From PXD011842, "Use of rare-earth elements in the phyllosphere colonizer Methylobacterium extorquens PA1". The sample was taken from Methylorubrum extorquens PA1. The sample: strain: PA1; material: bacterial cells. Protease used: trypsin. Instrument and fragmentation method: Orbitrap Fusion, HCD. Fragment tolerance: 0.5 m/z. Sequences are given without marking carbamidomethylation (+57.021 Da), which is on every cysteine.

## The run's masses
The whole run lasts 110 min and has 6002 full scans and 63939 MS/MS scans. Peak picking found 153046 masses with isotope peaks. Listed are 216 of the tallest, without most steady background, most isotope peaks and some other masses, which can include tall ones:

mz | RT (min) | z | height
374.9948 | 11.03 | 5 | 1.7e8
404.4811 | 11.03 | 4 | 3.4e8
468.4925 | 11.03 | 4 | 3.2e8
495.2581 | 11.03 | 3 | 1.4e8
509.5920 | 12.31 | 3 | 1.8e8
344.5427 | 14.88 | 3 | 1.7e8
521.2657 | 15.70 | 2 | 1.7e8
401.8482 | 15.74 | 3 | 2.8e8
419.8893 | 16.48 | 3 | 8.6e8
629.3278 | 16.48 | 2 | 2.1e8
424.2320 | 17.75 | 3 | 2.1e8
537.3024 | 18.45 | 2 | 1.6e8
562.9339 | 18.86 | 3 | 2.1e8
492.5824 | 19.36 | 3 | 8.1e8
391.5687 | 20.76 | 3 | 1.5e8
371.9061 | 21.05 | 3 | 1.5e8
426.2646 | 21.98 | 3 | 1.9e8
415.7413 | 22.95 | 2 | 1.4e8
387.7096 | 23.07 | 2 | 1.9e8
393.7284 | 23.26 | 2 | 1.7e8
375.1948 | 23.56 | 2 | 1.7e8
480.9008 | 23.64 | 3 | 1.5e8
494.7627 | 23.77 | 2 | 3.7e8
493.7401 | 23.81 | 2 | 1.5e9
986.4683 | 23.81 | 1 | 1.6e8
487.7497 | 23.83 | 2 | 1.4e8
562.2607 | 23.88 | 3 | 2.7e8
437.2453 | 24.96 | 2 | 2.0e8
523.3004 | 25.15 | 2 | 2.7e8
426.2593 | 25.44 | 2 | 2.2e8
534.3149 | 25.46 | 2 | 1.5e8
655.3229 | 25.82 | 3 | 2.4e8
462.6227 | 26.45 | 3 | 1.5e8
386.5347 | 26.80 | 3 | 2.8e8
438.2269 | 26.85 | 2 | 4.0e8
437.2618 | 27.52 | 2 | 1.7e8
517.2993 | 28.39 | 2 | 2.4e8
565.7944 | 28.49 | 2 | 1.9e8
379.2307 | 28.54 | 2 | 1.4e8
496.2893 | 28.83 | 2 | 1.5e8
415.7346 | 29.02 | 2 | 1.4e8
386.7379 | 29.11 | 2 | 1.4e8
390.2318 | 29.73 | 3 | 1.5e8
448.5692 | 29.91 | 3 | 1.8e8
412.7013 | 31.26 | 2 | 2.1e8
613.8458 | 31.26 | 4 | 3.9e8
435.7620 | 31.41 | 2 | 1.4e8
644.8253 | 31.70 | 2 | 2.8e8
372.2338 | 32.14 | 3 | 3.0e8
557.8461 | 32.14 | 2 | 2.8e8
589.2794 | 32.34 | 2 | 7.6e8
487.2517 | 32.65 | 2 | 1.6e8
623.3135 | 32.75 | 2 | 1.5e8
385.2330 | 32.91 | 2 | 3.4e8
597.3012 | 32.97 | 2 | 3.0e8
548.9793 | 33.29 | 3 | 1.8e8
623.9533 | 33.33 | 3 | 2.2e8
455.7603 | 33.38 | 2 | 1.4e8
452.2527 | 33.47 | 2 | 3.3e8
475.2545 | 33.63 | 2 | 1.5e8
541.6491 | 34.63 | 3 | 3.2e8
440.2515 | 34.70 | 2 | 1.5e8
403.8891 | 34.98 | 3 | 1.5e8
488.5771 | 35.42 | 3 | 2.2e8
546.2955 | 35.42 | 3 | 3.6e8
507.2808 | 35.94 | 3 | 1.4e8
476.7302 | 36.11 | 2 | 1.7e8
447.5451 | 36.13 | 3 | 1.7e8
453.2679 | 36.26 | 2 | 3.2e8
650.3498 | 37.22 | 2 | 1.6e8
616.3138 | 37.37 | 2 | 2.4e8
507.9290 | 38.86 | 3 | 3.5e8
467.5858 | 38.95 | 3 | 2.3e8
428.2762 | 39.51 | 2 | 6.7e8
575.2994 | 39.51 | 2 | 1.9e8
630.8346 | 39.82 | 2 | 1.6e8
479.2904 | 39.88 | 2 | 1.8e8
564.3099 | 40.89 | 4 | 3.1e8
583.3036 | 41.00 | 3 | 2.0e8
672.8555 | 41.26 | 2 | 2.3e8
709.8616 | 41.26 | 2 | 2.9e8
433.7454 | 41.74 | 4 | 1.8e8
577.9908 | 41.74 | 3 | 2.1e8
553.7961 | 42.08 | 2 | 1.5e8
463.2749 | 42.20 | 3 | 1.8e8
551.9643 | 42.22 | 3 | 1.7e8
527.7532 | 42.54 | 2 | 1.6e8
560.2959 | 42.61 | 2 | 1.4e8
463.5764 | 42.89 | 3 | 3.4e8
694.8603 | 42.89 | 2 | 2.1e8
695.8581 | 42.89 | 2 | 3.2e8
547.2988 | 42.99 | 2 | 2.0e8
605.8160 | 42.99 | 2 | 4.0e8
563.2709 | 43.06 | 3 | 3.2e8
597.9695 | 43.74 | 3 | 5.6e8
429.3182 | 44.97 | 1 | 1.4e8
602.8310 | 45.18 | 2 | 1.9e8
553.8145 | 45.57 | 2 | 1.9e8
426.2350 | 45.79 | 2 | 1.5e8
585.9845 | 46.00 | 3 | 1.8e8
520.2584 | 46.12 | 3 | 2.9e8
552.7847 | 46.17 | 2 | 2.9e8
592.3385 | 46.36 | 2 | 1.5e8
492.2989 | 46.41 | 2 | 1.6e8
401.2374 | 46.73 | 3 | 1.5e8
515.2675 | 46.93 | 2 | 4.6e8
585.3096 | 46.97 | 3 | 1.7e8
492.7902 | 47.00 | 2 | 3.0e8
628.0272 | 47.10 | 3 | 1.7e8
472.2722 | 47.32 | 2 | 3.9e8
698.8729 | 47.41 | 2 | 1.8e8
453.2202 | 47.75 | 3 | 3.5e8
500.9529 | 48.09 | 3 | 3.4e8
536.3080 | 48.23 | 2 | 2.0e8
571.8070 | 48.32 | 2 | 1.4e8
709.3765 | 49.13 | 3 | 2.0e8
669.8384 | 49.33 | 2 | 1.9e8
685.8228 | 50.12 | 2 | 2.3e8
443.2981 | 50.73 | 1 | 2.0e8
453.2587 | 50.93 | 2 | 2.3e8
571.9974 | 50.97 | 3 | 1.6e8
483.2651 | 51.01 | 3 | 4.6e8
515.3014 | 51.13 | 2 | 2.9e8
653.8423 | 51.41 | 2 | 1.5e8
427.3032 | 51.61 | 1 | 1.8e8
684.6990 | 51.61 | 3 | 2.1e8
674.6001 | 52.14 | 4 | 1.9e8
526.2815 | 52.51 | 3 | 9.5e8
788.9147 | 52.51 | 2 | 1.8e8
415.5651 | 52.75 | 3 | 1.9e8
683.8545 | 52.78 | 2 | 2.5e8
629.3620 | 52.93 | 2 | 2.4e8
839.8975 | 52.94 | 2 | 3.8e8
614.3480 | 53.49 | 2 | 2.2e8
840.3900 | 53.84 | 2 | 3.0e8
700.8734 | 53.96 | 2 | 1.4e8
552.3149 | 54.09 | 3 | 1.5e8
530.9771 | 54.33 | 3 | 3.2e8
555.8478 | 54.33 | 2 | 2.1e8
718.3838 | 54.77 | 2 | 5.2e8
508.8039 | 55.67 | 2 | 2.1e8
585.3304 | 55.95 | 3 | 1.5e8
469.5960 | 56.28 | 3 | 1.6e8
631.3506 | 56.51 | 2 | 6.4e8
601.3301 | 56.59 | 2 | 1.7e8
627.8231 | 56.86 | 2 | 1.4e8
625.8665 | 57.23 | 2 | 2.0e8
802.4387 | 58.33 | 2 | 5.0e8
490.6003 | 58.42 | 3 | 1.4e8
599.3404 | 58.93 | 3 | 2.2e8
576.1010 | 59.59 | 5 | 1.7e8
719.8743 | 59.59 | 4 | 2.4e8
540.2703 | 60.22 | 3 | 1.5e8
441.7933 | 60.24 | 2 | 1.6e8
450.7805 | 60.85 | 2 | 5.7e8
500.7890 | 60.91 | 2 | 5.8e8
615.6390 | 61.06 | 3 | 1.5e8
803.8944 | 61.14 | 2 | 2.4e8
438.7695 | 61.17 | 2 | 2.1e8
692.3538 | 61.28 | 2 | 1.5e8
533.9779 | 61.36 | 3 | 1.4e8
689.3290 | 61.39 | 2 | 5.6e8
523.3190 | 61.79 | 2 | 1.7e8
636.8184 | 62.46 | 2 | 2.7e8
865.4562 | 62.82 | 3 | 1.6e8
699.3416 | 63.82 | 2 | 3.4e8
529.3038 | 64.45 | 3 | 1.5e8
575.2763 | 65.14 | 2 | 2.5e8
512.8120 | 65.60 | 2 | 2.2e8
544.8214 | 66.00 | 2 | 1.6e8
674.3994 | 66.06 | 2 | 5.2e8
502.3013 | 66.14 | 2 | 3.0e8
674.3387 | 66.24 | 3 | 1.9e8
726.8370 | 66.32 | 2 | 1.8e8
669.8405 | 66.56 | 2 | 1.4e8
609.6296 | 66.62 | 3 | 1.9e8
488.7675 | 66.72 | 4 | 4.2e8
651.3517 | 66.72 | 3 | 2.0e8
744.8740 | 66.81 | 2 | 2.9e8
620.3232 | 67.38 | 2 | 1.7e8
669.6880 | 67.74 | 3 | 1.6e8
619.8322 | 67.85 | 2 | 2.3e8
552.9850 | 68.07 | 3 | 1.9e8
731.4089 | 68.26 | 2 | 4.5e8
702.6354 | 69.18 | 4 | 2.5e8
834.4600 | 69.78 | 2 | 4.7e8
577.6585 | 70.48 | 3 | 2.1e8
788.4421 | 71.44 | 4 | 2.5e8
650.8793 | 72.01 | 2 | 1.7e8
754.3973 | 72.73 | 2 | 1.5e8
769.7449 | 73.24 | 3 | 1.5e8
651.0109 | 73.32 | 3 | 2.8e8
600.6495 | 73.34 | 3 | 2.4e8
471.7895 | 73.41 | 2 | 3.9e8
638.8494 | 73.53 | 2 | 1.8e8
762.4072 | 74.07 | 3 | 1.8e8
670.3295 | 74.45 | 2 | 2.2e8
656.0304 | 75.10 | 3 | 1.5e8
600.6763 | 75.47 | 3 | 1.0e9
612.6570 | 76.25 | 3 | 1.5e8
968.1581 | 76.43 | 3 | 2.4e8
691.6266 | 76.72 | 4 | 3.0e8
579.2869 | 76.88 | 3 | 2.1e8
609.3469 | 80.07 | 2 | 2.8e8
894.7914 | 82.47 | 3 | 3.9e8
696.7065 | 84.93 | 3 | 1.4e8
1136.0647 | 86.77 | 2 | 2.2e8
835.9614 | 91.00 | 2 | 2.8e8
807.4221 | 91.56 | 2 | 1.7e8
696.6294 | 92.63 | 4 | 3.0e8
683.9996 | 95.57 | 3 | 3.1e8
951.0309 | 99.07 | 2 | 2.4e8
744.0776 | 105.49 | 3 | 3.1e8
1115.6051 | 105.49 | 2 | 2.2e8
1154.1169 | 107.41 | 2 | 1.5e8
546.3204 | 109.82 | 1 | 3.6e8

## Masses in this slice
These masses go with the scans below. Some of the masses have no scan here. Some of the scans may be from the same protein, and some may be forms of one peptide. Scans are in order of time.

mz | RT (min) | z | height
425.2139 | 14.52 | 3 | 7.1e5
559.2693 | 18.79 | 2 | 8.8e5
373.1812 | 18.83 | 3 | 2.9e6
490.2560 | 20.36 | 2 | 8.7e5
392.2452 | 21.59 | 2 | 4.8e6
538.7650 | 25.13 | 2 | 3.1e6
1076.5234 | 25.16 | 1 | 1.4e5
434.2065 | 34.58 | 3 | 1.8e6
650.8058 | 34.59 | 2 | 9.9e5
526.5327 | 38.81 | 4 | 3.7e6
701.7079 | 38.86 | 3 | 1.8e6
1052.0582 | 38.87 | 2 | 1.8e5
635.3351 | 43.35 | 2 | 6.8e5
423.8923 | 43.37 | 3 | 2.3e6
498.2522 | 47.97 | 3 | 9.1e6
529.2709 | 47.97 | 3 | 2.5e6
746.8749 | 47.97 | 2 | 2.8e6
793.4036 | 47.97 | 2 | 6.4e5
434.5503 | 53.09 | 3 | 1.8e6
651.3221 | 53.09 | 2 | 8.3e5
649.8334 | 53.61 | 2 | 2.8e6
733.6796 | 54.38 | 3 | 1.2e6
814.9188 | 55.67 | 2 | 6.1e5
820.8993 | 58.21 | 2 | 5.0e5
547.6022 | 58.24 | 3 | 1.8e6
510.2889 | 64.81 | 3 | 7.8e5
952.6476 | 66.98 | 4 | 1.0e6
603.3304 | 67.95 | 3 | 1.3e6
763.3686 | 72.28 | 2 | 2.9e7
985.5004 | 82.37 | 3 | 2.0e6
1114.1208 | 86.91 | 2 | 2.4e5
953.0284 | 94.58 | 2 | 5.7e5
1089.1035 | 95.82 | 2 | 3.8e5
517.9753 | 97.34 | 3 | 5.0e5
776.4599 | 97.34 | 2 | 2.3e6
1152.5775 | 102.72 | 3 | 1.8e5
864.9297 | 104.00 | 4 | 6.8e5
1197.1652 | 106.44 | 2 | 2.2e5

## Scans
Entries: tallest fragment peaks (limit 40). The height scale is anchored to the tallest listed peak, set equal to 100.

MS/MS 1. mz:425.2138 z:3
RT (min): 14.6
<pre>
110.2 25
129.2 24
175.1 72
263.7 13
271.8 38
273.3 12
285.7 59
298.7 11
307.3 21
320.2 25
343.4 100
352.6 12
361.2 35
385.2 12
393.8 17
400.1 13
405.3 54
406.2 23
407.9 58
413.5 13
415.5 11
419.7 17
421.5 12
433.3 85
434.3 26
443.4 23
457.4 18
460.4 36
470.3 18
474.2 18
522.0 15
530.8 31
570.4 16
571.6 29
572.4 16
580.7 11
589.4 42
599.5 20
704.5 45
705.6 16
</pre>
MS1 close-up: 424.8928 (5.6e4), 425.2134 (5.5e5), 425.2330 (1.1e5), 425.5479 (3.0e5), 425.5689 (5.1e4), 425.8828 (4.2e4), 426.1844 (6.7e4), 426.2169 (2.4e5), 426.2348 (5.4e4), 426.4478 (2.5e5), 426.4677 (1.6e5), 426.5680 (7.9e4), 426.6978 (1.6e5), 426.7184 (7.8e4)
Match: RYLHDEVADR, 99%
Protein: GntR family transcriptional regulator (KEC54_26610, A0AAX3WPL5, Methylorubrum extorquens)
Matched peaks:
b5(2+) 343.4
b3 433.3
y1 175.1
b4(2+) 285.7
b6(2+) 407.9
a3 405.3
y6 704.5
y5 589.4
y4 460.4
y3 361.2
b3 isotope 434.3
b2 320.2
Imm-H 110.2
a1 129.2
b7(2+) 457.4
precursor-H2O(3+) 419.7
b4 570.4
y6 isotope 705.6
y6(2+) 352.6
y7(2+) 421.5
y2-NH3 273.3

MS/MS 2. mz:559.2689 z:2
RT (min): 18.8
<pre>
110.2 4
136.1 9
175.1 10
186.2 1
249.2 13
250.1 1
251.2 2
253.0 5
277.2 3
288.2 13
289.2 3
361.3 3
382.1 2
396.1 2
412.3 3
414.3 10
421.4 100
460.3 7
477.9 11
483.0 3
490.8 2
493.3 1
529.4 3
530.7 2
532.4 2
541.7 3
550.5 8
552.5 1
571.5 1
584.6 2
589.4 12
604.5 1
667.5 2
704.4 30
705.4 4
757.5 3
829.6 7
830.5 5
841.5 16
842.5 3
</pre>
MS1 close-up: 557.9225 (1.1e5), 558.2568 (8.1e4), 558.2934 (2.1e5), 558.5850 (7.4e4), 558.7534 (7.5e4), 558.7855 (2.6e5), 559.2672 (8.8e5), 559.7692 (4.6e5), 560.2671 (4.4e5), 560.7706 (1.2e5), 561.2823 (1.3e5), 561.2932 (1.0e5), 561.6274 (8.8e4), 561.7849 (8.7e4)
Against scan 1, this peptide measures about 156.10 Da lighter. The peaks in common include scan 1's y1, y3, y4, y5, y6 and y7(2+). Shifted by that mass: scan 1's b3 to 277.2 (b2 here), b4 to 414.3 (b3 here).
Match: YLHDEVADR, 99%
Protein: GntR family transcriptional regulator (KEC54_26610, A0AAX3WPL5, Methylorubrum extorquens)
Matched peaks:
y7(2+) 421.4
y6 704.4
y7 841.5
a2 249.2
y5 589.4
y8(2+) 477.9
y1 175.1
b3 414.3
precursor-H2O(2+) 550.5
y4 460.3
Imm-H 110.2
y6 isotope 705.4
y7 isotope 842.5
y7-H2O(2+) 412.3
b2 277.2
b4 529.4
y3 361.3
b6 757.5

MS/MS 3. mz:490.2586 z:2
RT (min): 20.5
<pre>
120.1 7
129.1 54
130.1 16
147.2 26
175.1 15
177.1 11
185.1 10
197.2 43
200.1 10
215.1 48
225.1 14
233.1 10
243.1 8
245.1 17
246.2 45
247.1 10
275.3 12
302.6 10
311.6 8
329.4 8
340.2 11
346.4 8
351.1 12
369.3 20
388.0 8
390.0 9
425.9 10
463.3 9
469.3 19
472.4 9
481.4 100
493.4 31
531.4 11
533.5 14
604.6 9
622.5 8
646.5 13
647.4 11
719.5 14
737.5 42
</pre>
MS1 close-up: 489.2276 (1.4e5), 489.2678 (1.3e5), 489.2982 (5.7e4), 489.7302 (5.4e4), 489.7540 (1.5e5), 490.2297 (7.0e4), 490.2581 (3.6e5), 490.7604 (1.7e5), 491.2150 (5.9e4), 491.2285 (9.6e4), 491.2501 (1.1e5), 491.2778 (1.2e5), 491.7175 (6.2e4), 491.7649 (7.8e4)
Match: EIDEFAKK, 99%
Protein: Circularly permuted type 2 ATP-grasp protein (BK022_10335, A0A1S1P613, Methylorubrum extorquens)
Matched peaks:
precursor-H2O(2+) 481.4
y1-H2O 129.1
a2 215.1
y6 737.5
y4 493.4
y1 147.2
y6(2+) 369.3
b4-H2O 469.3
b2-H2O 225.1
y6-H2O 719.5
y2 275.3
b3-H2O 340.2
y7(2+) 425.9
y5 622.5
y3 346.4
b2 243.1
Imm-F 120.1

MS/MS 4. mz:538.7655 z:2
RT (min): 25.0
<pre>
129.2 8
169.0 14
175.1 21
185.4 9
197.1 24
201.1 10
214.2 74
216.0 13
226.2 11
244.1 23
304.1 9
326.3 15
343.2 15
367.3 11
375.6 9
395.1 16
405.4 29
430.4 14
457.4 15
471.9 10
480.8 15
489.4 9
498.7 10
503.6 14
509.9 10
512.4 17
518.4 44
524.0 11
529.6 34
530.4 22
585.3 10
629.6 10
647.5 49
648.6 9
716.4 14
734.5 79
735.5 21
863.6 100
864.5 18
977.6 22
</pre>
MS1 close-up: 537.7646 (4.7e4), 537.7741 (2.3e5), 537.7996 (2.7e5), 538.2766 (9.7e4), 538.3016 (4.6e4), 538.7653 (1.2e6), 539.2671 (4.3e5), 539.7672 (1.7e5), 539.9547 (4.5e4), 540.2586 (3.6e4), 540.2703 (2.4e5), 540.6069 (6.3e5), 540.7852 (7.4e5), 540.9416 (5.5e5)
Match: VNESELTER, 99%
Protein: GntR family transcriptional regulator (KEC54_26610, A0AAX3WPL5, Methylorubrum extorquens)
Matched peaks:
y7 863.6
y6 734.5
b2 214.2
y5 647.5
y4 518.4
precursor-H2O(2+) 529.6
y3 405.4
y8 977.6
y6 isotope 735.5
y7 isotope 864.5
b3-NH3 326.3
b3 343.2
b4 430.4
y5 isotope 648.6
y8(2+) 489.4

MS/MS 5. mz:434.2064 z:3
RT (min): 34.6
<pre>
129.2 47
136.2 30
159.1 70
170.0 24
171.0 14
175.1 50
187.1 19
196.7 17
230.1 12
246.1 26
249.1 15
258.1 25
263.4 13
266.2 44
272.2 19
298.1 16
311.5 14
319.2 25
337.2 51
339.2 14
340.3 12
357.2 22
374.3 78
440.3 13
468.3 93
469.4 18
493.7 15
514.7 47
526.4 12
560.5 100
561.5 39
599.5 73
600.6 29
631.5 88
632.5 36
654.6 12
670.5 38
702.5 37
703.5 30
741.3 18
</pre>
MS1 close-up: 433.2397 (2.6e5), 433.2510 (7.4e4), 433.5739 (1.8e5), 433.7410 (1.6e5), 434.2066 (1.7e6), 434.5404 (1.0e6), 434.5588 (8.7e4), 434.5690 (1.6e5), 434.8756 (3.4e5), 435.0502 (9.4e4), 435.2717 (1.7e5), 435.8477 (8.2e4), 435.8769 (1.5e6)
Match: HQAMMAAWQAR, 99%
Protein: GntR family transcriptional regulator (KEC54_26610, A0AAX3WPL5, Methylorubrum extorquens)
Matched peaks:
y4 560.5
b4 468.3
y5 631.5
y3 374.3
b5 599.5
Imm-W 159.1
b3 337.2
y1 175.1
b2 266.2
y4 isotope 561.5
b6 670.5
y6 702.5
y5 isotope 632.5
b5 isotope 600.6
y2 246.1
b3-H2O 319.2
y3-NH3 357.2
b4 isotope 469.4
b7 741.3
b2-NH3 249.1
a4 440.3

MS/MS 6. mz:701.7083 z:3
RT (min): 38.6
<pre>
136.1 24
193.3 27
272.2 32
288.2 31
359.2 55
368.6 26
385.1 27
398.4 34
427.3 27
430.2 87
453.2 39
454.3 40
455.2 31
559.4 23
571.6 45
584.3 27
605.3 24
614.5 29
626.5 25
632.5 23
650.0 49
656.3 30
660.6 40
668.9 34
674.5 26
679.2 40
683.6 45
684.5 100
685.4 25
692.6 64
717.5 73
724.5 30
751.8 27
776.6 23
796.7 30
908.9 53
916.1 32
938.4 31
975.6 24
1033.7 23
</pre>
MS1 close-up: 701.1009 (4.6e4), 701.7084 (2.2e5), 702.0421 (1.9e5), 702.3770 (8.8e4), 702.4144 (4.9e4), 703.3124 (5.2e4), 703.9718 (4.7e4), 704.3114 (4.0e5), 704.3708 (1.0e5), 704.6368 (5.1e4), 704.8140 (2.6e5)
Match: SKKPVIAAIYGEEGTEASPR, 99%
Protein: GntR family transcriptional regulator (KEC54_26610, A0AAX3WPL5, Methylorubrum extorquens)
Matched peaks:
y4 430.2
y7 717.5
y3 359.2
b8(2+) 398.4
y2 272.2
b7 724.5
Imm-Y 136.1
y9 975.6
y5 559.4

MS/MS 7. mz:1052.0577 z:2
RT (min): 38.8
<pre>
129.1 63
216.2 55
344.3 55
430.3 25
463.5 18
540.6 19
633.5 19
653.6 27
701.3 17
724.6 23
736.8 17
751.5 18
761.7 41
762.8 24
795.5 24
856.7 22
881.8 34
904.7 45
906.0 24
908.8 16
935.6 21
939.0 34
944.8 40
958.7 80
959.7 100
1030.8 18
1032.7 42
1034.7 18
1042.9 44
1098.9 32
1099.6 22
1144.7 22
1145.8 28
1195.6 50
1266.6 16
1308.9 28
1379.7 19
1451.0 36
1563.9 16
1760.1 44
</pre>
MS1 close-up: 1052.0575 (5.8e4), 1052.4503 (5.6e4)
Match: SKKPVIAAIYGEEGTEASPR, 90%
Protein: GntR family transcriptional regulator (KEC54_26610, A0AAX3WPL5, Methylorubrum extorquens)
Matched peaks:
b3 344.3
b2 216.2
y11 1195.6
precursor-H2O(2+) 1042.9
y17 1760.1
y10 1032.7
y18(2+) 944.8
y14 1451.0
y12 1308.9
b6 653.6
y4 430.3
b8 795.5
b7 724.6
y18-H2O(2+) 935.6
b5 540.6
y13 1379.7
b9 908.8
y15 1563.9

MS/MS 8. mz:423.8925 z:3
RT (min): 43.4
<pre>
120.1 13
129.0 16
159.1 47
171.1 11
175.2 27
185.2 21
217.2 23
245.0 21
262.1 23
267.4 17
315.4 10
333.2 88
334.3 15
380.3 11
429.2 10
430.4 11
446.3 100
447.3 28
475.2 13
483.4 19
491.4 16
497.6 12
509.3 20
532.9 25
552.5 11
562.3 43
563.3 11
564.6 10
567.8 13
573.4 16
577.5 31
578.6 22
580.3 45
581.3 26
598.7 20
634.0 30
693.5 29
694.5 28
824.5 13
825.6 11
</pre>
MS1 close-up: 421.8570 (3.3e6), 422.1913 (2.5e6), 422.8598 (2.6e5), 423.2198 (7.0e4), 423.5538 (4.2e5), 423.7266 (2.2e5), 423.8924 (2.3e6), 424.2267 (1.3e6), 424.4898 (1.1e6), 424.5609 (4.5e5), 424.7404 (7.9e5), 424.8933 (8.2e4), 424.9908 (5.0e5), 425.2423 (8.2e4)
Match: EIHEAIMLASR, 99%
Protein: GntR family transcriptional regulator (KEC54_26610, A0AAX3WPL5, Methylorubrum extorquens)
Matched peaks:
y4 446.3
y3 333.2
b5 580.3
y5 577.5
b6 693.5
y4 isotope 447.3
y1 175.2
y2 262.1
b4 509.3
b7 824.5
b3 380.3
y4-NH3 429.2

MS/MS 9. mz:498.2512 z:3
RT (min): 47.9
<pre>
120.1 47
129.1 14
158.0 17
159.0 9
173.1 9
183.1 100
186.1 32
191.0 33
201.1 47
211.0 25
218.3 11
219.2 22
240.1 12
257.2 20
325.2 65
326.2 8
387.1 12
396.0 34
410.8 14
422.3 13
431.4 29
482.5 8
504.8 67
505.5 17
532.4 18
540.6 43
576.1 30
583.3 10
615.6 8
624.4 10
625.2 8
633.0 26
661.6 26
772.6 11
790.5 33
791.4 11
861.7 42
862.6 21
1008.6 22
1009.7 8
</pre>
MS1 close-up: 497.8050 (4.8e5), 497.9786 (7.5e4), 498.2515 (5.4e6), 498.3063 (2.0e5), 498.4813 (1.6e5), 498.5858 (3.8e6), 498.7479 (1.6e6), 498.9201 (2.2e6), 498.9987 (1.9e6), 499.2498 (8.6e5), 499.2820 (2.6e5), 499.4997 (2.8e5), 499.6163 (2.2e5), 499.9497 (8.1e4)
Match: EVNAAFAEEWKAK, 99%
Protein: Sulfate ABC transporter substrate-binding protein (KEC54_03190, A0AAX3WGA7, Methylorubrum extorquens)
Matched peaks:
y8(2+) 504.8
b3-H2O 325.2
Imm-F 120.1
a2 201.1
y9(2+) 540.6
y7 861.7
y6(2+) 396.0
y6 790.5
y10(2+) 576.1
y7(2+) 431.4
y11(2+) 633.0
y5 661.6
y8 1008.6
y7 isotope 862.6
y4 532.4
y1-H2O 129.1
y7-H2O(2+) or y11(3+) 422.3
y6 isotope 791.4
y2 218.3
y8 isotope 1009.7

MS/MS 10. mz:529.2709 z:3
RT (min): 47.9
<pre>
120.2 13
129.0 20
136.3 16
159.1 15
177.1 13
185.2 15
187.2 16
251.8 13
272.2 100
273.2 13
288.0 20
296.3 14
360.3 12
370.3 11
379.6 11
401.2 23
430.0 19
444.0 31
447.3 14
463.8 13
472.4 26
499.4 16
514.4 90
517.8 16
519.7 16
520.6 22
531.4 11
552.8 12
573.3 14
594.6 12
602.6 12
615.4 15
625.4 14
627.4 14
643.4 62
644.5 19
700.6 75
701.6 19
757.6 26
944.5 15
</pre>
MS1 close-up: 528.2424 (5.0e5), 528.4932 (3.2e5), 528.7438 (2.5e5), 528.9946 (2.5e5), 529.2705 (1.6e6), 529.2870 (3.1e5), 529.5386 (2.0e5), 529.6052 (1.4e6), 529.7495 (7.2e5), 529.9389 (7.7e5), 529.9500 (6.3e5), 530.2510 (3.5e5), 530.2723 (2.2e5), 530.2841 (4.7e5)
Match: MRELINEGELEPR, 99%
Protein: GntR family transcriptional regulator (KEC54_26610, A0AAX3WPL5, Methylorubrum extorquens)
Matched peaks:
y2 272.2
y4 514.4
y6 700.6
y5 or b5 643.4
b7(2+) 444.0
b6 757.6
y8(2+) or b8(2+) 472.4
y3 401.2
y6 isotope 701.6
b5-H2O or y5-H2O 625.4
b6(2+) 379.6
b6-H2O(2+) 370.3

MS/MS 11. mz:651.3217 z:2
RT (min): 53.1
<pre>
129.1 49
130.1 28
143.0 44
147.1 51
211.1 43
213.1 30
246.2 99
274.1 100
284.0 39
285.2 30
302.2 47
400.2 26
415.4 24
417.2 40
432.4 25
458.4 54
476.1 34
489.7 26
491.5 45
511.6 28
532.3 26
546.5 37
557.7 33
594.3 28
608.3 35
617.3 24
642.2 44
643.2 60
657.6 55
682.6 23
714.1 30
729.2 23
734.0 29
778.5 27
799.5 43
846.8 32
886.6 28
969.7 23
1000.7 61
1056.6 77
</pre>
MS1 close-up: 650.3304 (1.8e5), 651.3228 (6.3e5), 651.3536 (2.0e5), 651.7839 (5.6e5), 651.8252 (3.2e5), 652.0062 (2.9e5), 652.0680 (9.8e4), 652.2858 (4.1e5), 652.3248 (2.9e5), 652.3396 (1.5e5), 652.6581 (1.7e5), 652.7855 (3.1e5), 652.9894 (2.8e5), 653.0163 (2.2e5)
Match: DWDDLAKPDVK, 99%
Protein: Sulfate ABC transporter substrate-binding protein (KEC54_03190, A0AAX3WGA7, Methylorubrum extorquens)
Matched peaks:
a2 274.1
y2 246.2
b9 1056.6
y9 1000.7
precursor-NH3(2+) 643.2
y6 657.6
y4 458.4
y1 147.1
y1-H2O 129.1
b2 302.2
precursor-H2O(2+) 642.2
b3 417.2
b4 532.3
b3-NH3 400.2
a5 617.3

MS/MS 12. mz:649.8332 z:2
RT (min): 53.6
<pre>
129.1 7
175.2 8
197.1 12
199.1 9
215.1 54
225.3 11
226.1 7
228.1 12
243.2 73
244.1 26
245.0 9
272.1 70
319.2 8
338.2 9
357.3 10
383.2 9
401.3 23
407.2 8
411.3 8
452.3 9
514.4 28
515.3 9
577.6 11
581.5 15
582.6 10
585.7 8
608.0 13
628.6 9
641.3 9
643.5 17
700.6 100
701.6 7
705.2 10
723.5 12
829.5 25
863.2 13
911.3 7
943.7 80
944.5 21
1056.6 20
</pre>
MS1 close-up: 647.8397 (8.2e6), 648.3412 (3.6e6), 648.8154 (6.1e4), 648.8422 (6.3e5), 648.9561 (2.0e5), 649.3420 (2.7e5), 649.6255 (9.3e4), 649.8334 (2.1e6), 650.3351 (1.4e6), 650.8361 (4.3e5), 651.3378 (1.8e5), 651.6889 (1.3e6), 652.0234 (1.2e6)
Compared with scan 10, this peptide measures about 287.14 Da lighter. Shared peaks include that scan's y2, y3, y4 and y6.
Match: ELINEGELEPR, 99%
Protein: GntR family transcriptional regulator (KEC54_26610, A0AAX3WPL5, Methylorubrum extorquens)
Matched peaks:
y6 700.6
y8 943.7
b2 243.2
y2 272.1
a2 215.1
y4 514.4
y7 829.5
y3 401.3
y8 isotope 944.5
y9 1056.6
y5 643.5
b5-H2O 581.5
b2-H2O 225.3
b3-H2O 338.2
y3-H2O 383.2
y4 isotope 515.3
b4-H2O 452.3
y1 175.2
y10(2+) 585.7
y6 isotope 701.6

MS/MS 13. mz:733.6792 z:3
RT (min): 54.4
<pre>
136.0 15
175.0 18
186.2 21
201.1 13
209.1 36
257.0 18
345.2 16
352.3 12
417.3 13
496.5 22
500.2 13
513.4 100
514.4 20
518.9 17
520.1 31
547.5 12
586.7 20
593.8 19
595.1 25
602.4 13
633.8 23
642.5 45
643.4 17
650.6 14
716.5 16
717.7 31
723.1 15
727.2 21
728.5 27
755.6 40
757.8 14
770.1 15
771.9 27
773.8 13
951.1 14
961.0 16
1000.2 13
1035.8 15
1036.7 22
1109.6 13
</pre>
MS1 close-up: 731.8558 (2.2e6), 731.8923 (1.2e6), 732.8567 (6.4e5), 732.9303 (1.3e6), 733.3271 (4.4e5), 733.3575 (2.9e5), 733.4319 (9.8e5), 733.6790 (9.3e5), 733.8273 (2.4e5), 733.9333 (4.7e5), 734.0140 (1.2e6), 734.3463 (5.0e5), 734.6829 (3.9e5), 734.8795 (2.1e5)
Match: AHTAFDEMNGGGAGQLEPAAVR, 90%
Protein: Circularly permuted type 2 ATP-grasp protein (BK022_10335, A0A1S1P613, Methylorubrum extorquens)
Matched peaks:
y5 513.4
y6 642.5
y7 755.6
b2 209.1
b12(2+) 595.1
y5 isotope 514.4
y1 175.0
y3 345.2
b15(2+) 723.1

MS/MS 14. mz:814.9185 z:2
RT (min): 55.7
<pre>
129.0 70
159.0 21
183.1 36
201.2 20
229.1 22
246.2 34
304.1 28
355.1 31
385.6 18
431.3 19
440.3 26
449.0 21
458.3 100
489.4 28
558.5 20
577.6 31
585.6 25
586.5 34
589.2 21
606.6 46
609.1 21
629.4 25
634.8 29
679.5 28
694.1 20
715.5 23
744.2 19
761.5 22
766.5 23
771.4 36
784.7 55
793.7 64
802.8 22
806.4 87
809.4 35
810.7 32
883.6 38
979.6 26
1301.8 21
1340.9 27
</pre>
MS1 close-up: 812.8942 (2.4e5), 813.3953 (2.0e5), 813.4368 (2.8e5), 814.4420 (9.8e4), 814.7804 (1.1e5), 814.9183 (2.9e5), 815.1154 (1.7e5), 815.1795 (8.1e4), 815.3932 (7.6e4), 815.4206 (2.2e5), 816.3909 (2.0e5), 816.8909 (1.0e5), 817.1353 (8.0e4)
Relative to scan 11, the neutral mass is about 327.19 Da heavier. The peaks in common include that scan's y2 and y4. Shifted by that mass: scan 11's b2 to 629.4 (b5 here), b3 to 744.2 (b6 here).
Match: [Carbamyl]-GVKDWDDLAKPDVK, 75%
Protein: Sulfate ABC transporter substrate-binding protein (KEC54_03190, A0AAX3WGA7, Methylorubrum extorquens), if the peptide is right
Matched peaks:
y4 458.3
precursor-H2O(2+) 806.4
y2 246.2
y5 586.5
b11(2+) 634.8
y4-H2O 440.3
b5 629.4
y12(2+) 715.5
y2-NH3 229.1
Imm-W 159.0
y11 1301.8
b6 744.2

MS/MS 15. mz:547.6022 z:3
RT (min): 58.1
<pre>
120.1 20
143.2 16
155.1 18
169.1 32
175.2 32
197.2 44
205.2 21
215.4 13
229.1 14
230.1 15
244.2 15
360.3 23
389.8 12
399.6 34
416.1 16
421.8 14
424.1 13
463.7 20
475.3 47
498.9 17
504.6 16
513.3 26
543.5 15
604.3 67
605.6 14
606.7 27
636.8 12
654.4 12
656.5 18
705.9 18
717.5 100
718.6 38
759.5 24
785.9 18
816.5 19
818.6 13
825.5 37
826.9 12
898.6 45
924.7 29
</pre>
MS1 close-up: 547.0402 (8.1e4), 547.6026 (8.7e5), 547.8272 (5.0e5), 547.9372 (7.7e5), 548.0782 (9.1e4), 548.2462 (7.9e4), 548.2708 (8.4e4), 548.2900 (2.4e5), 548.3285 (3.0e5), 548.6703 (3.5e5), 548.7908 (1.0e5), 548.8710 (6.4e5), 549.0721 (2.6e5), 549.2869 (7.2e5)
Match: TGEKDFFVLEDNAR, 99%
Protein: Circularly permuted type 2 ATP-grasp protein (BK022_10335, A0A1S1P613, Methylorubrum extorquens)
Matched peaks:
y6 717.5
y5 604.3
y4 475.3
y6 isotope 718.6
b7 825.5
y1 175.2
b8 924.7
b5-H2O 513.3
y3 360.3
Imm-F 120.1
y7 816.5
b4 416.1

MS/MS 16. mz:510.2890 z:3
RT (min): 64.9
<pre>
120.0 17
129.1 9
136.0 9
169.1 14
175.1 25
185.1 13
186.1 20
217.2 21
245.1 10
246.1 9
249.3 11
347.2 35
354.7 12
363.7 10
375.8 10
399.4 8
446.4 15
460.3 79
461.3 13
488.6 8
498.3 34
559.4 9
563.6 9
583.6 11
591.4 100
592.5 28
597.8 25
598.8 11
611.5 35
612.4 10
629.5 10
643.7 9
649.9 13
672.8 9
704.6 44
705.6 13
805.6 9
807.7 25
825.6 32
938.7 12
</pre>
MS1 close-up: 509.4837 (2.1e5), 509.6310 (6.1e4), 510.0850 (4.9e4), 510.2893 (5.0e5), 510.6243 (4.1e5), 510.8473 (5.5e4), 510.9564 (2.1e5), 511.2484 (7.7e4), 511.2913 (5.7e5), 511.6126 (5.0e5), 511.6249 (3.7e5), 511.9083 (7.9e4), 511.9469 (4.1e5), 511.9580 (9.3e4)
Match: ETERLPVIMLTAR, 99%
Protein: Phosphate regulon transcriptional regulatory protein PhoB (BK022_06295, A0A1S1PBF8, Methylorubrum extorquens)
Matched peaks:
y5 591.4
y4 460.3
y6 704.6
y3 347.2
b5-H2O 611.5
b4-H2O or y9-H2O(2+) 498.3
b7 825.6
y5 isotope 592.5
y1 175.1
y4 isotope 461.3
y11(2+) 649.9
y6 isotope 705.6
b8 938.7
b5-H2O isotope 612.4
b5 629.5
b6(2+) 363.7

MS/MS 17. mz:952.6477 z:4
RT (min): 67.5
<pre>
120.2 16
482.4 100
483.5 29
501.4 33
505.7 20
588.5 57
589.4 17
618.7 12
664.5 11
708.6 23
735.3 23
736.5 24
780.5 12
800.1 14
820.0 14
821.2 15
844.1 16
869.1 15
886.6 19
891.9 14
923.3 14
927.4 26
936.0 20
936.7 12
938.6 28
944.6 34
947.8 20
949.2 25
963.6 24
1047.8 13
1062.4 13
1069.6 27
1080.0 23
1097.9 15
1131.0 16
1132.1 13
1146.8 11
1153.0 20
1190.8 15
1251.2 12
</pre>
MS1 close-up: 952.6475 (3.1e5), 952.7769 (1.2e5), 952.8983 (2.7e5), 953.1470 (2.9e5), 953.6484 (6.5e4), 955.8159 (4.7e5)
Match: no confident match

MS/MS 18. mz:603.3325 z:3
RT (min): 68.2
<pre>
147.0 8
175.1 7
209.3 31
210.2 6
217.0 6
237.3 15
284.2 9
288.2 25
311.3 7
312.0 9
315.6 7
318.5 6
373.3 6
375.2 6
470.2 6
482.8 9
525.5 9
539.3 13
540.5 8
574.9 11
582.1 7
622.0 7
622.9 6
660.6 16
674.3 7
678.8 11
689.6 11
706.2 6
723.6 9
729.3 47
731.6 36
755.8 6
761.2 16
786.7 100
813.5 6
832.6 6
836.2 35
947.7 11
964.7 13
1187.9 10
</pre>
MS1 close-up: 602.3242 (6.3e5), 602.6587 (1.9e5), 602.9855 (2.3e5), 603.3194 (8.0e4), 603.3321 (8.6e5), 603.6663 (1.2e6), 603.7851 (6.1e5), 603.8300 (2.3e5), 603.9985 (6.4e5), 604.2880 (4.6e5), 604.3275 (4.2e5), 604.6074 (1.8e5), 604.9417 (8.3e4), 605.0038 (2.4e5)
Match: HVDLRPFVLAGADEIR, 99%
Protein: Circularly permuted type 2 ATP-grasp protein (BK022_10335, A0A1S1P613, Methylorubrum extorquens)
Matched peaks:
y14(2+) 786.7
y13(2+) 729.3
y7 731.6
y15(2+) 836.2
a2 209.3
y2 288.2
y6 660.6
b14(2+) 761.2
b2 237.3
b8 964.7
b9(2+) 539.3
b8-NH3 947.7
b10(2+) 574.9
y11 1187.9
b8(2+) 482.8
y1 175.1
b5(2+) 311.3

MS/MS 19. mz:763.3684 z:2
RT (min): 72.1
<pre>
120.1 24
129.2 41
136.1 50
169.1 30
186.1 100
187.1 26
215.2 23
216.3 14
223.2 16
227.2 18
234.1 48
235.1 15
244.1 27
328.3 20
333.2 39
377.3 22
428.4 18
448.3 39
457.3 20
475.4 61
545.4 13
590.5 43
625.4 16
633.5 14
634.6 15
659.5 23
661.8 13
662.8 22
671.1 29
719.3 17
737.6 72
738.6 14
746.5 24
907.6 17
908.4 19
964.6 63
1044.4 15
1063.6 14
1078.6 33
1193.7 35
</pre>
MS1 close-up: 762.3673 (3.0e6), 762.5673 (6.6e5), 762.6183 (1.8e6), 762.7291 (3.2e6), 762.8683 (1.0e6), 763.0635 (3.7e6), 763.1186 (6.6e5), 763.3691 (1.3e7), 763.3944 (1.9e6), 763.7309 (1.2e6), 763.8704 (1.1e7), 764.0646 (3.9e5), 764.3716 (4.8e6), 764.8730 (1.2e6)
Match: ANFDNGGLFDQLSK, 99%
Protein: Sulfate ABC transporter substrate-binding protein (KEC54_03190, A0AAX3WGA7, Methylorubrum extorquens)
Matched peaks:
b2 186.1
y6 737.6
y9 964.6
y4 475.4
y2 234.1
y5 590.5
y1-H2O 129.2
b3 333.2
b4 448.3
y11 1193.7
y10 1078.6
y12(2+) 671.1
Imm-F 120.1
y4-H2O 457.3
y8 907.6
y6 isotope 738.6
b5-NH3 545.4

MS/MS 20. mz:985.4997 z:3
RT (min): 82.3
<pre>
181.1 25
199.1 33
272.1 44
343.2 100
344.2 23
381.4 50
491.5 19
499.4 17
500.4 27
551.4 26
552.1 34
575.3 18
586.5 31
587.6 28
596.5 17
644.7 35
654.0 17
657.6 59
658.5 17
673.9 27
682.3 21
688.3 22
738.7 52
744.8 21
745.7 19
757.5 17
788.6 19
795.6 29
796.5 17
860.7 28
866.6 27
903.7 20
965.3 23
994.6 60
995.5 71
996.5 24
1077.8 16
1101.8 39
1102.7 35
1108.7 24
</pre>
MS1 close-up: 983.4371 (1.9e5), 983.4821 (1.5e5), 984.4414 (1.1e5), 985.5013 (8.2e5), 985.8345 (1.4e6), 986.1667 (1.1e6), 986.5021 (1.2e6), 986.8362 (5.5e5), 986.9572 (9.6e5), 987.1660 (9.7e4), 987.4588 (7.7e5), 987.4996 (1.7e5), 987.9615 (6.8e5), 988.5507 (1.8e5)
Match: HAPDNFIAQPTLSLSTCPTFVASGVAPR, 90%
Protein: Circularly permuted type 2 ATP-grasp protein (BK022_10335, A0A1S1P613, Methylorubrum extorquens)
Matched peaks:
y3 343.2
b9 994.6
y7 657.6
y2 272.1
y11 1101.8
y6 586.5
b7 795.6
b8 866.6
y11(2+) 551.4
b6 or y13(2+) 682.3
y9 903.7
y5 499.4
b7 isotope 796.5
y7 isotope 658.5

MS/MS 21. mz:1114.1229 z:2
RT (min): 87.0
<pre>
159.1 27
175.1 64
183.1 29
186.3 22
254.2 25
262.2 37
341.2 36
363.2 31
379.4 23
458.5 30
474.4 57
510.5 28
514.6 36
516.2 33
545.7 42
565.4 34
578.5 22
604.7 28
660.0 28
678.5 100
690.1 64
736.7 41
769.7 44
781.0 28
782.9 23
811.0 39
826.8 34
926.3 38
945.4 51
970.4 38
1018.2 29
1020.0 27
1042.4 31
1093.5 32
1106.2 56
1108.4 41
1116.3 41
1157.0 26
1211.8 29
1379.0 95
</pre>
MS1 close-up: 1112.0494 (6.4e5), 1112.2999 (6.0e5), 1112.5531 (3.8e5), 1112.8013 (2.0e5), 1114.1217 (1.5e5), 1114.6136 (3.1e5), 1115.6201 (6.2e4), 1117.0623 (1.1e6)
Match: no confident match

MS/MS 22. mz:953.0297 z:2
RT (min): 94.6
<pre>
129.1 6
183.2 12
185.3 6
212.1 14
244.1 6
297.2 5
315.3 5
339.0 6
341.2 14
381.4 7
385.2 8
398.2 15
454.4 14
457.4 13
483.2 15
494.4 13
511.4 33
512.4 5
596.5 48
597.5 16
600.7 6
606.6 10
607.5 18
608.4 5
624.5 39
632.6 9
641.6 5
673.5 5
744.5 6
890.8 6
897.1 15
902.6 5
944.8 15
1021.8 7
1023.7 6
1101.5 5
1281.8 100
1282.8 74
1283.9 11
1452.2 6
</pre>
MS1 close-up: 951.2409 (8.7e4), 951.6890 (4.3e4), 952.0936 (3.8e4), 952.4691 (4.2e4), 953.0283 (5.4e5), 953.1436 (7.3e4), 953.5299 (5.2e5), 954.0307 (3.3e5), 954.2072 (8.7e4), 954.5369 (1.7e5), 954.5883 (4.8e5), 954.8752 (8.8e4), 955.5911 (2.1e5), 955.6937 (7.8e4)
Match: LPNEGLPYTSTVVFLVR, 90%
Protein: Sulfate ABC transporter substrate-binding protein (KEC54_03190, A0AAX3WGA7, Methylorubrum extorquens)
Matched peaks:
y11 1281.8
y11 isotope 1282.8
a6 596.5
b6 624.5
b5 511.4
b6-NH3 607.5
b4 454.4
b5-NH3 494.4
a2 183.2
y11-H2O(2+) 632.6
y9 1021.8
b6-NH3 isotope 608.4
y8-H2O 902.6
a3 297.2
b5 isotope 512.4
y11(2+) 641.6

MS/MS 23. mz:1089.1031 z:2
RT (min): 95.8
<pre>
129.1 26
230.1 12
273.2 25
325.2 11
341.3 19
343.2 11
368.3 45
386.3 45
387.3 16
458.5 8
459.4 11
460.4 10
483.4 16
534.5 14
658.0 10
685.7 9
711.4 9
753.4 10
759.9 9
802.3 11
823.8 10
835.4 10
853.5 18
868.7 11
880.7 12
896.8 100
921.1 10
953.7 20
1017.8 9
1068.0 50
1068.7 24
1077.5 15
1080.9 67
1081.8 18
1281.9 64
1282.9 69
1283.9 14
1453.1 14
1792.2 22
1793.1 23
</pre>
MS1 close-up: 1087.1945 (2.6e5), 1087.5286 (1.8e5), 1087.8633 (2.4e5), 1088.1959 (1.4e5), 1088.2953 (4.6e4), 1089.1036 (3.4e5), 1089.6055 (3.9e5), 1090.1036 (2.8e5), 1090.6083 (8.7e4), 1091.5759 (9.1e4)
Match: [Carbamyl]-TKLPNEGLPYTSTVVFLVR, 25%
Protein: Sulfate ABC transporter substrate-binding protein (KEC54_03190, A0AAX3WGA7, Methylorubrum extorquens), if the peptide is right
Matched peaks:
y16(2+) 896.8
y11 1281.9
b3-H2O 368.3
b3 386.3
b2 273.2
y16 isotope 1793.1
y16 1792.2
b4 483.4
y4 534.5
a8 868.7

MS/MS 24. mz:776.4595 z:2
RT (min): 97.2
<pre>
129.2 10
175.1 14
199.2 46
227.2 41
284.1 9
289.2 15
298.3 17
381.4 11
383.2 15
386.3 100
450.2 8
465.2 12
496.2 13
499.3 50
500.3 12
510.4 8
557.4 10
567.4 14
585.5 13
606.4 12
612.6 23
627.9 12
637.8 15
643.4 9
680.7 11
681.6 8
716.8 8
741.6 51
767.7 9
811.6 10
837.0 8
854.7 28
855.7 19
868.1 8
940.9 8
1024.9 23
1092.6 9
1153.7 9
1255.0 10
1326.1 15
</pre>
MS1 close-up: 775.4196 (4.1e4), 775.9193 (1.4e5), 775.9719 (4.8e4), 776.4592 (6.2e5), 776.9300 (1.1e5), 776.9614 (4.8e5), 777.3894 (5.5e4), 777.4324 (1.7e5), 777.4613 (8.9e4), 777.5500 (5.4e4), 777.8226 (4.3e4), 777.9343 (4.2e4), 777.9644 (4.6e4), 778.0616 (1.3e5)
Match: ILATEGLLELLPNR, 99%
Protein: GntR family transcriptional regulator (KEC54_26610, A0AAX3WPL5, Methylorubrum extorquens)
Matched peaks:
y3 386.3
y6 741.6
y4 499.3
a2 199.2
b2 227.2
y7 854.7
y5 612.6
y9 1024.9
y7 isotope 855.7
b3 298.3
y2 289.2
y12 1326.1
y1 175.1
b6-H2O 567.4
b6 585.5
y11(2+) 627.9
y4 isotope 500.3
b7-H2O 680.7
b4-H2O 381.4
y11 1255.0
a6 557.4
b8 811.6
precursor-H2O(2+) 767.7
y10 1153.7
b5-H2O 510.4
b9 940.9

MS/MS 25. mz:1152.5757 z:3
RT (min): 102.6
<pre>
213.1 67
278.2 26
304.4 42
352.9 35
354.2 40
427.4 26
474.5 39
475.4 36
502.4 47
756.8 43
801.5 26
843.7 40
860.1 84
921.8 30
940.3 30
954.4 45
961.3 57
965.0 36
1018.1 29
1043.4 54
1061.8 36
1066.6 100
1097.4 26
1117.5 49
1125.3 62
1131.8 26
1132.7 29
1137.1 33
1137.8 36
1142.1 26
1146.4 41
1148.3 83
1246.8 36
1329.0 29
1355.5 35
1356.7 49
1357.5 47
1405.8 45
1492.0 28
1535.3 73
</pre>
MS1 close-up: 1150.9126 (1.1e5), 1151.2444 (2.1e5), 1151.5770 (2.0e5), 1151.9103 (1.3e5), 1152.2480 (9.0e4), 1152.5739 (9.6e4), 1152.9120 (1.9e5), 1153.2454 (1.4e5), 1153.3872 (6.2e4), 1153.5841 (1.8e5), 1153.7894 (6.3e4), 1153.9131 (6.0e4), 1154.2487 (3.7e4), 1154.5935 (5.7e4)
Match: LFKIEDLQGSWDEIQKANFDNGGLFDQLSK, 60%
Protein: Sulfate ABC transporter substrate-binding protein (KEC54_03190, A0AAX3WGA7, Methylorubrum extorquens), if the peptide is right
Matched peaks:
b4 502.4
b21(2+) 1246.8
y24(2+) 1355.5
b10 1131.8

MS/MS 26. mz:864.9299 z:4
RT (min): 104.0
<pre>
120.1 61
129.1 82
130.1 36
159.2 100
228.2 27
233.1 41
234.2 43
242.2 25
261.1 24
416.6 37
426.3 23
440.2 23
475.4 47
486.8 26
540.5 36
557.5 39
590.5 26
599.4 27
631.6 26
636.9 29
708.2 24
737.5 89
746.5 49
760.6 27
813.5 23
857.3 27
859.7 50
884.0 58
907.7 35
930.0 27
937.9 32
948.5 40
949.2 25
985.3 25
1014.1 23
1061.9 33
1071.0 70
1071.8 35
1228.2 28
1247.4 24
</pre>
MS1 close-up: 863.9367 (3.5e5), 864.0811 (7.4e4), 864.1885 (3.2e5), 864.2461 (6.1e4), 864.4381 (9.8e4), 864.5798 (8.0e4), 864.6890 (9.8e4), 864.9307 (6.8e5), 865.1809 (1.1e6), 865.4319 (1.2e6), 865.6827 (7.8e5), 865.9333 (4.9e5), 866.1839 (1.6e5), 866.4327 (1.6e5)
Relative to scan 19, the neutral mass is about 1930.97 Da heavier. Recurring here: that scan's y2, y4, y5, y6 and y8.
Match: LFKIEDLQGSWDEIQKANFDN[Deamidated]GGLFDQLSK, 60% / LFKIEDLQGSWDEIQKAN[Deamidated]FDNGGLFDQLSK, 15%
Too few site-determining ions to place the modification firmly.
Protein: Sulfate ABC transporter substrate-binding protein (KEC54_03190, A0AAX3WGA7, Methylorubrum extorquens), if the peptide is right
Matched peaks, taking the likeliest candidate:
Imm-W 159.2
y6 737.5
y1-H2O 129.1
Imm-F 120.1
b7 859.7
b6 746.5
y4 475.4
y2 234.2
a2 233.1
y17(2+) 948.5
y10(2+) 540.5
y8 907.7
b5 631.6
y5 590.5
b21(2+) 1247.4
b2 261.1
b12-H2O(2+) or y19-H2O(3+) 708.2

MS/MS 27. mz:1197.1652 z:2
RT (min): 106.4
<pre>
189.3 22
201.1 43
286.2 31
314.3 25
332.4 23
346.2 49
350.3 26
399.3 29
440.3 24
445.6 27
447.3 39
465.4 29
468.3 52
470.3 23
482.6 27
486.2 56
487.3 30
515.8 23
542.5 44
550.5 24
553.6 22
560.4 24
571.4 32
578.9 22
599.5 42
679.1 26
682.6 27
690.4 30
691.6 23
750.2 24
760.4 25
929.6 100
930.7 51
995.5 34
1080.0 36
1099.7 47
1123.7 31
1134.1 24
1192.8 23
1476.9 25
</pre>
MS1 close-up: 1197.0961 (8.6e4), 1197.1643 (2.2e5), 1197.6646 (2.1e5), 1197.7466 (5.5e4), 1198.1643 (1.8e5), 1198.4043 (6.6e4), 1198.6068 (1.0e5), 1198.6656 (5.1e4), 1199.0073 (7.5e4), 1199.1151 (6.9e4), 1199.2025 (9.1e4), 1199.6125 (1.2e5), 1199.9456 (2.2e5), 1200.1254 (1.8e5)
Match: TVIDGIPADVVTLGIPSDIDAIAK, 90%
Protein: Sulfate ABC transporter substrate-binding protein (KEC54_03190, A0AAX3WGA7, Methylorubrum extorquens)
Matched peaks:
y9 929.6
b5 486.2
b5-H2O 468.3
y9 isotope 930.7
y11 1099.7
b2 201.1
b6 599.5
a6 571.4
a3 286.2
b3 314.3

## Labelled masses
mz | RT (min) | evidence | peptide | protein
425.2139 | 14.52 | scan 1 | RYLHDEVADR | GntR family transcriptional regulator (A0AAX3WPL5)
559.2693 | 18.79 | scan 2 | YLHDEVADR | GntR family transcriptional regulator (A0AAX3WPL5)
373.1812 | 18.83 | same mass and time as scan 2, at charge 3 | YLHDEVADR | GntR family transcriptional regulator (A0AAX3WPL5)
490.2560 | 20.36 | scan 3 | EIDEFAKK | Circularly permuted type 2 ATP-grasp protein (A0A1S1P613)
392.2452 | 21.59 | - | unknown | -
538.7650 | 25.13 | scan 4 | VNESELTER | GntR family transcriptional regulator (A0AAX3WPL5)
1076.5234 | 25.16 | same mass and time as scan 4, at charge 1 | VNESELTER | GntR family transcriptional regulator (A0AAX3WPL5)
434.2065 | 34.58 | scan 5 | HQAMMAAWQAR | GntR family transcriptional regulator (A0AAX3WPL5)
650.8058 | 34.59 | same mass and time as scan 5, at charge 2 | HQAMMAAWQAR | GntR family transcriptional regulator (A0AAX3WPL5)
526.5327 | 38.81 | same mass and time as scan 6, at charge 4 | SKKPVIAAIYGEEGTEASPR | GntR family transcriptional regulator (A0AAX3WPL5)
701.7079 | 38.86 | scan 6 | SKKPVIAAIYGEEGTEASPR | GntR family transcriptional regulator (A0AAX3WPL5)
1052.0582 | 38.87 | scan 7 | SKKPVIAAIYGEEGTEASPR | GntR family transcriptional regulator (A0AAX3WPL5)
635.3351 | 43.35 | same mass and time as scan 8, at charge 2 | EIHEAIMLASR | GntR family transcriptional regulator (A0AAX3WPL5)
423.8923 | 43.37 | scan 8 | EIHEAIMLASR | GntR family transcriptional regulator (A0AAX3WPL5)
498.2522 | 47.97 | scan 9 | EVNAAFAEEWKAK | Sulfate ABC transporter substrate-binding protein (A0AAX3WGA7)
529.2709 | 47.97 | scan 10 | MRELINEGELEPR | GntR family transcriptional regulator (A0AAX3WPL5)
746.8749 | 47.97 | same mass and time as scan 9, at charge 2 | EVNAAFAEEWKAK | Sulfate ABC transporter substrate-binding protein (A0AAX3WGA7)
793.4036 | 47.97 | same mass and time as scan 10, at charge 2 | MRELINEGELEPR | GntR family transcriptional regulator (A0AAX3WPL5)
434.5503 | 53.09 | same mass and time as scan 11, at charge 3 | DWDDLAKPDVK | Sulfate ABC transporter substrate-binding protein (A0AAX3WGA7)
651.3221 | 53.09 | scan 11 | DWDDLAKPDVK | Sulfate ABC transporter substrate-binding protein (A0AAX3WGA7)
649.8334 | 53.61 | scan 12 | ELINEGELEPR | GntR family transcriptional regulator (A0AAX3WPL5)
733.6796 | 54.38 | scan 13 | AHTAFDEMNGGGAGQLEPAAVR | Circularly permuted type 2 ATP-grasp protein (A0A1S1P613)
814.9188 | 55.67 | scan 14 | [Carbamyl]-GVKDWDDLAKPDVK (uncertain) | Sulfate ABC transporter substrate-binding protein (A0AAX3WGA7), if the peptide is right
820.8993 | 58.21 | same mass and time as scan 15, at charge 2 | TGEKDFFVLEDNAR | Circularly permuted type 2 ATP-grasp protein (A0A1S1P613)
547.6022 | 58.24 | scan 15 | TGEKDFFVLEDNAR | Circularly permuted type 2 ATP-grasp protein (A0A1S1P613)
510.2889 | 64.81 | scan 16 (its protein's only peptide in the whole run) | ETERLPVIMLTAR | Phosphate regulon transcriptional regulatory protein PhoB (A0A1S1PBF8) (rests on one peptide)
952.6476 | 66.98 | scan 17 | unknown | -
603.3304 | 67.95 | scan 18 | HVDLRPFVLAGADEIR | Circularly permuted type 2 ATP-grasp protein (A0A1S1P613)
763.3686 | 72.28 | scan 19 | ANFDNGGLFDQLSK | Sulfate ABC transporter substrate-binding protein (A0AAX3WGA7)
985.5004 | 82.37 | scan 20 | HAPDNFIAQPTLSLSTCPTFVASGVAPR | Circularly permuted type 2 ATP-grasp protein (A0A1S1P613)
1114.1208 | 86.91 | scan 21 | unknown | -
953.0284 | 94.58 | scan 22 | LPNEGLPYTSTVVFLVR | Sulfate ABC transporter substrate-binding protein (A0AAX3WGA7)
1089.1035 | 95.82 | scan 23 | [Carbamyl]-TKLPNEGLPYTSTVVFLVR (only a guess) | Sulfate ABC transporter substrate-binding protein (A0AAX3WGA7), if the peptide is right
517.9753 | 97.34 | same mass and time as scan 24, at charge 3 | ILATEGLLELLPNR | GntR family transcriptional regulator (A0AAX3WPL5)
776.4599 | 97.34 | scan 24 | ILATEGLLELLPNR | GntR family transcriptional regulator (A0AAX3WPL5)
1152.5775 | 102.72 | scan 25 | LFKIEDLQGSWDEIQKANFDNGGLFDQLSK (uncertain) | Sulfate ABC transporter substrate-binding protein (A0AAX3WGA7), if the peptide is right
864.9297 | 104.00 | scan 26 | LFKIEDLQGSWDEIQKANFDN[Deamidated]GGLFDQLSK (uncertain) | Sulfate ABC transporter substrate-binding protein (A0AAX3WGA7), if the peptide is right
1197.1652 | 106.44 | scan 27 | TVIDGIPADVVTLGIPSDIDAIAK | Sulfate ABC transporter substrate-binding protein (A0AAX3WGA7)

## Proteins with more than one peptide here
- Scans 1, 2, 4, 5, 6, 7, 8, 10, 12 and 24: 9 peptides of GntR family transcriptional regulator (KEC54_26610, A0AAX3WPL5, Methylorubrum extorquens). These scans cover residues 13-35, 38-46, 60-73, 119-129, 140-150 and 211-230 of its 230 residues.
- Scans 3, 13, 15, 18 and 20: 5 peptides of Circularly permuted type 2 ATP-grasp protein (BK022_10335, A0A1S1P613, Methylorubrum extorquens). These scans cover residues 2-23, 155-168, 392-399 and 402-445 of its 479 residues.
- Scans 9, 11, 19, 22 and 27: 5 peptides of Sulfate ABC transporter substrate-binding protein (KEC54_03190, A0AAX3WGA7, Methylorubrum extorquens). These scans cover residues 60-72, 92-115, 128-144, 153-163 and 339-352 of its 355 residues. Scans 14, 23, 25 and 26 may belong here too.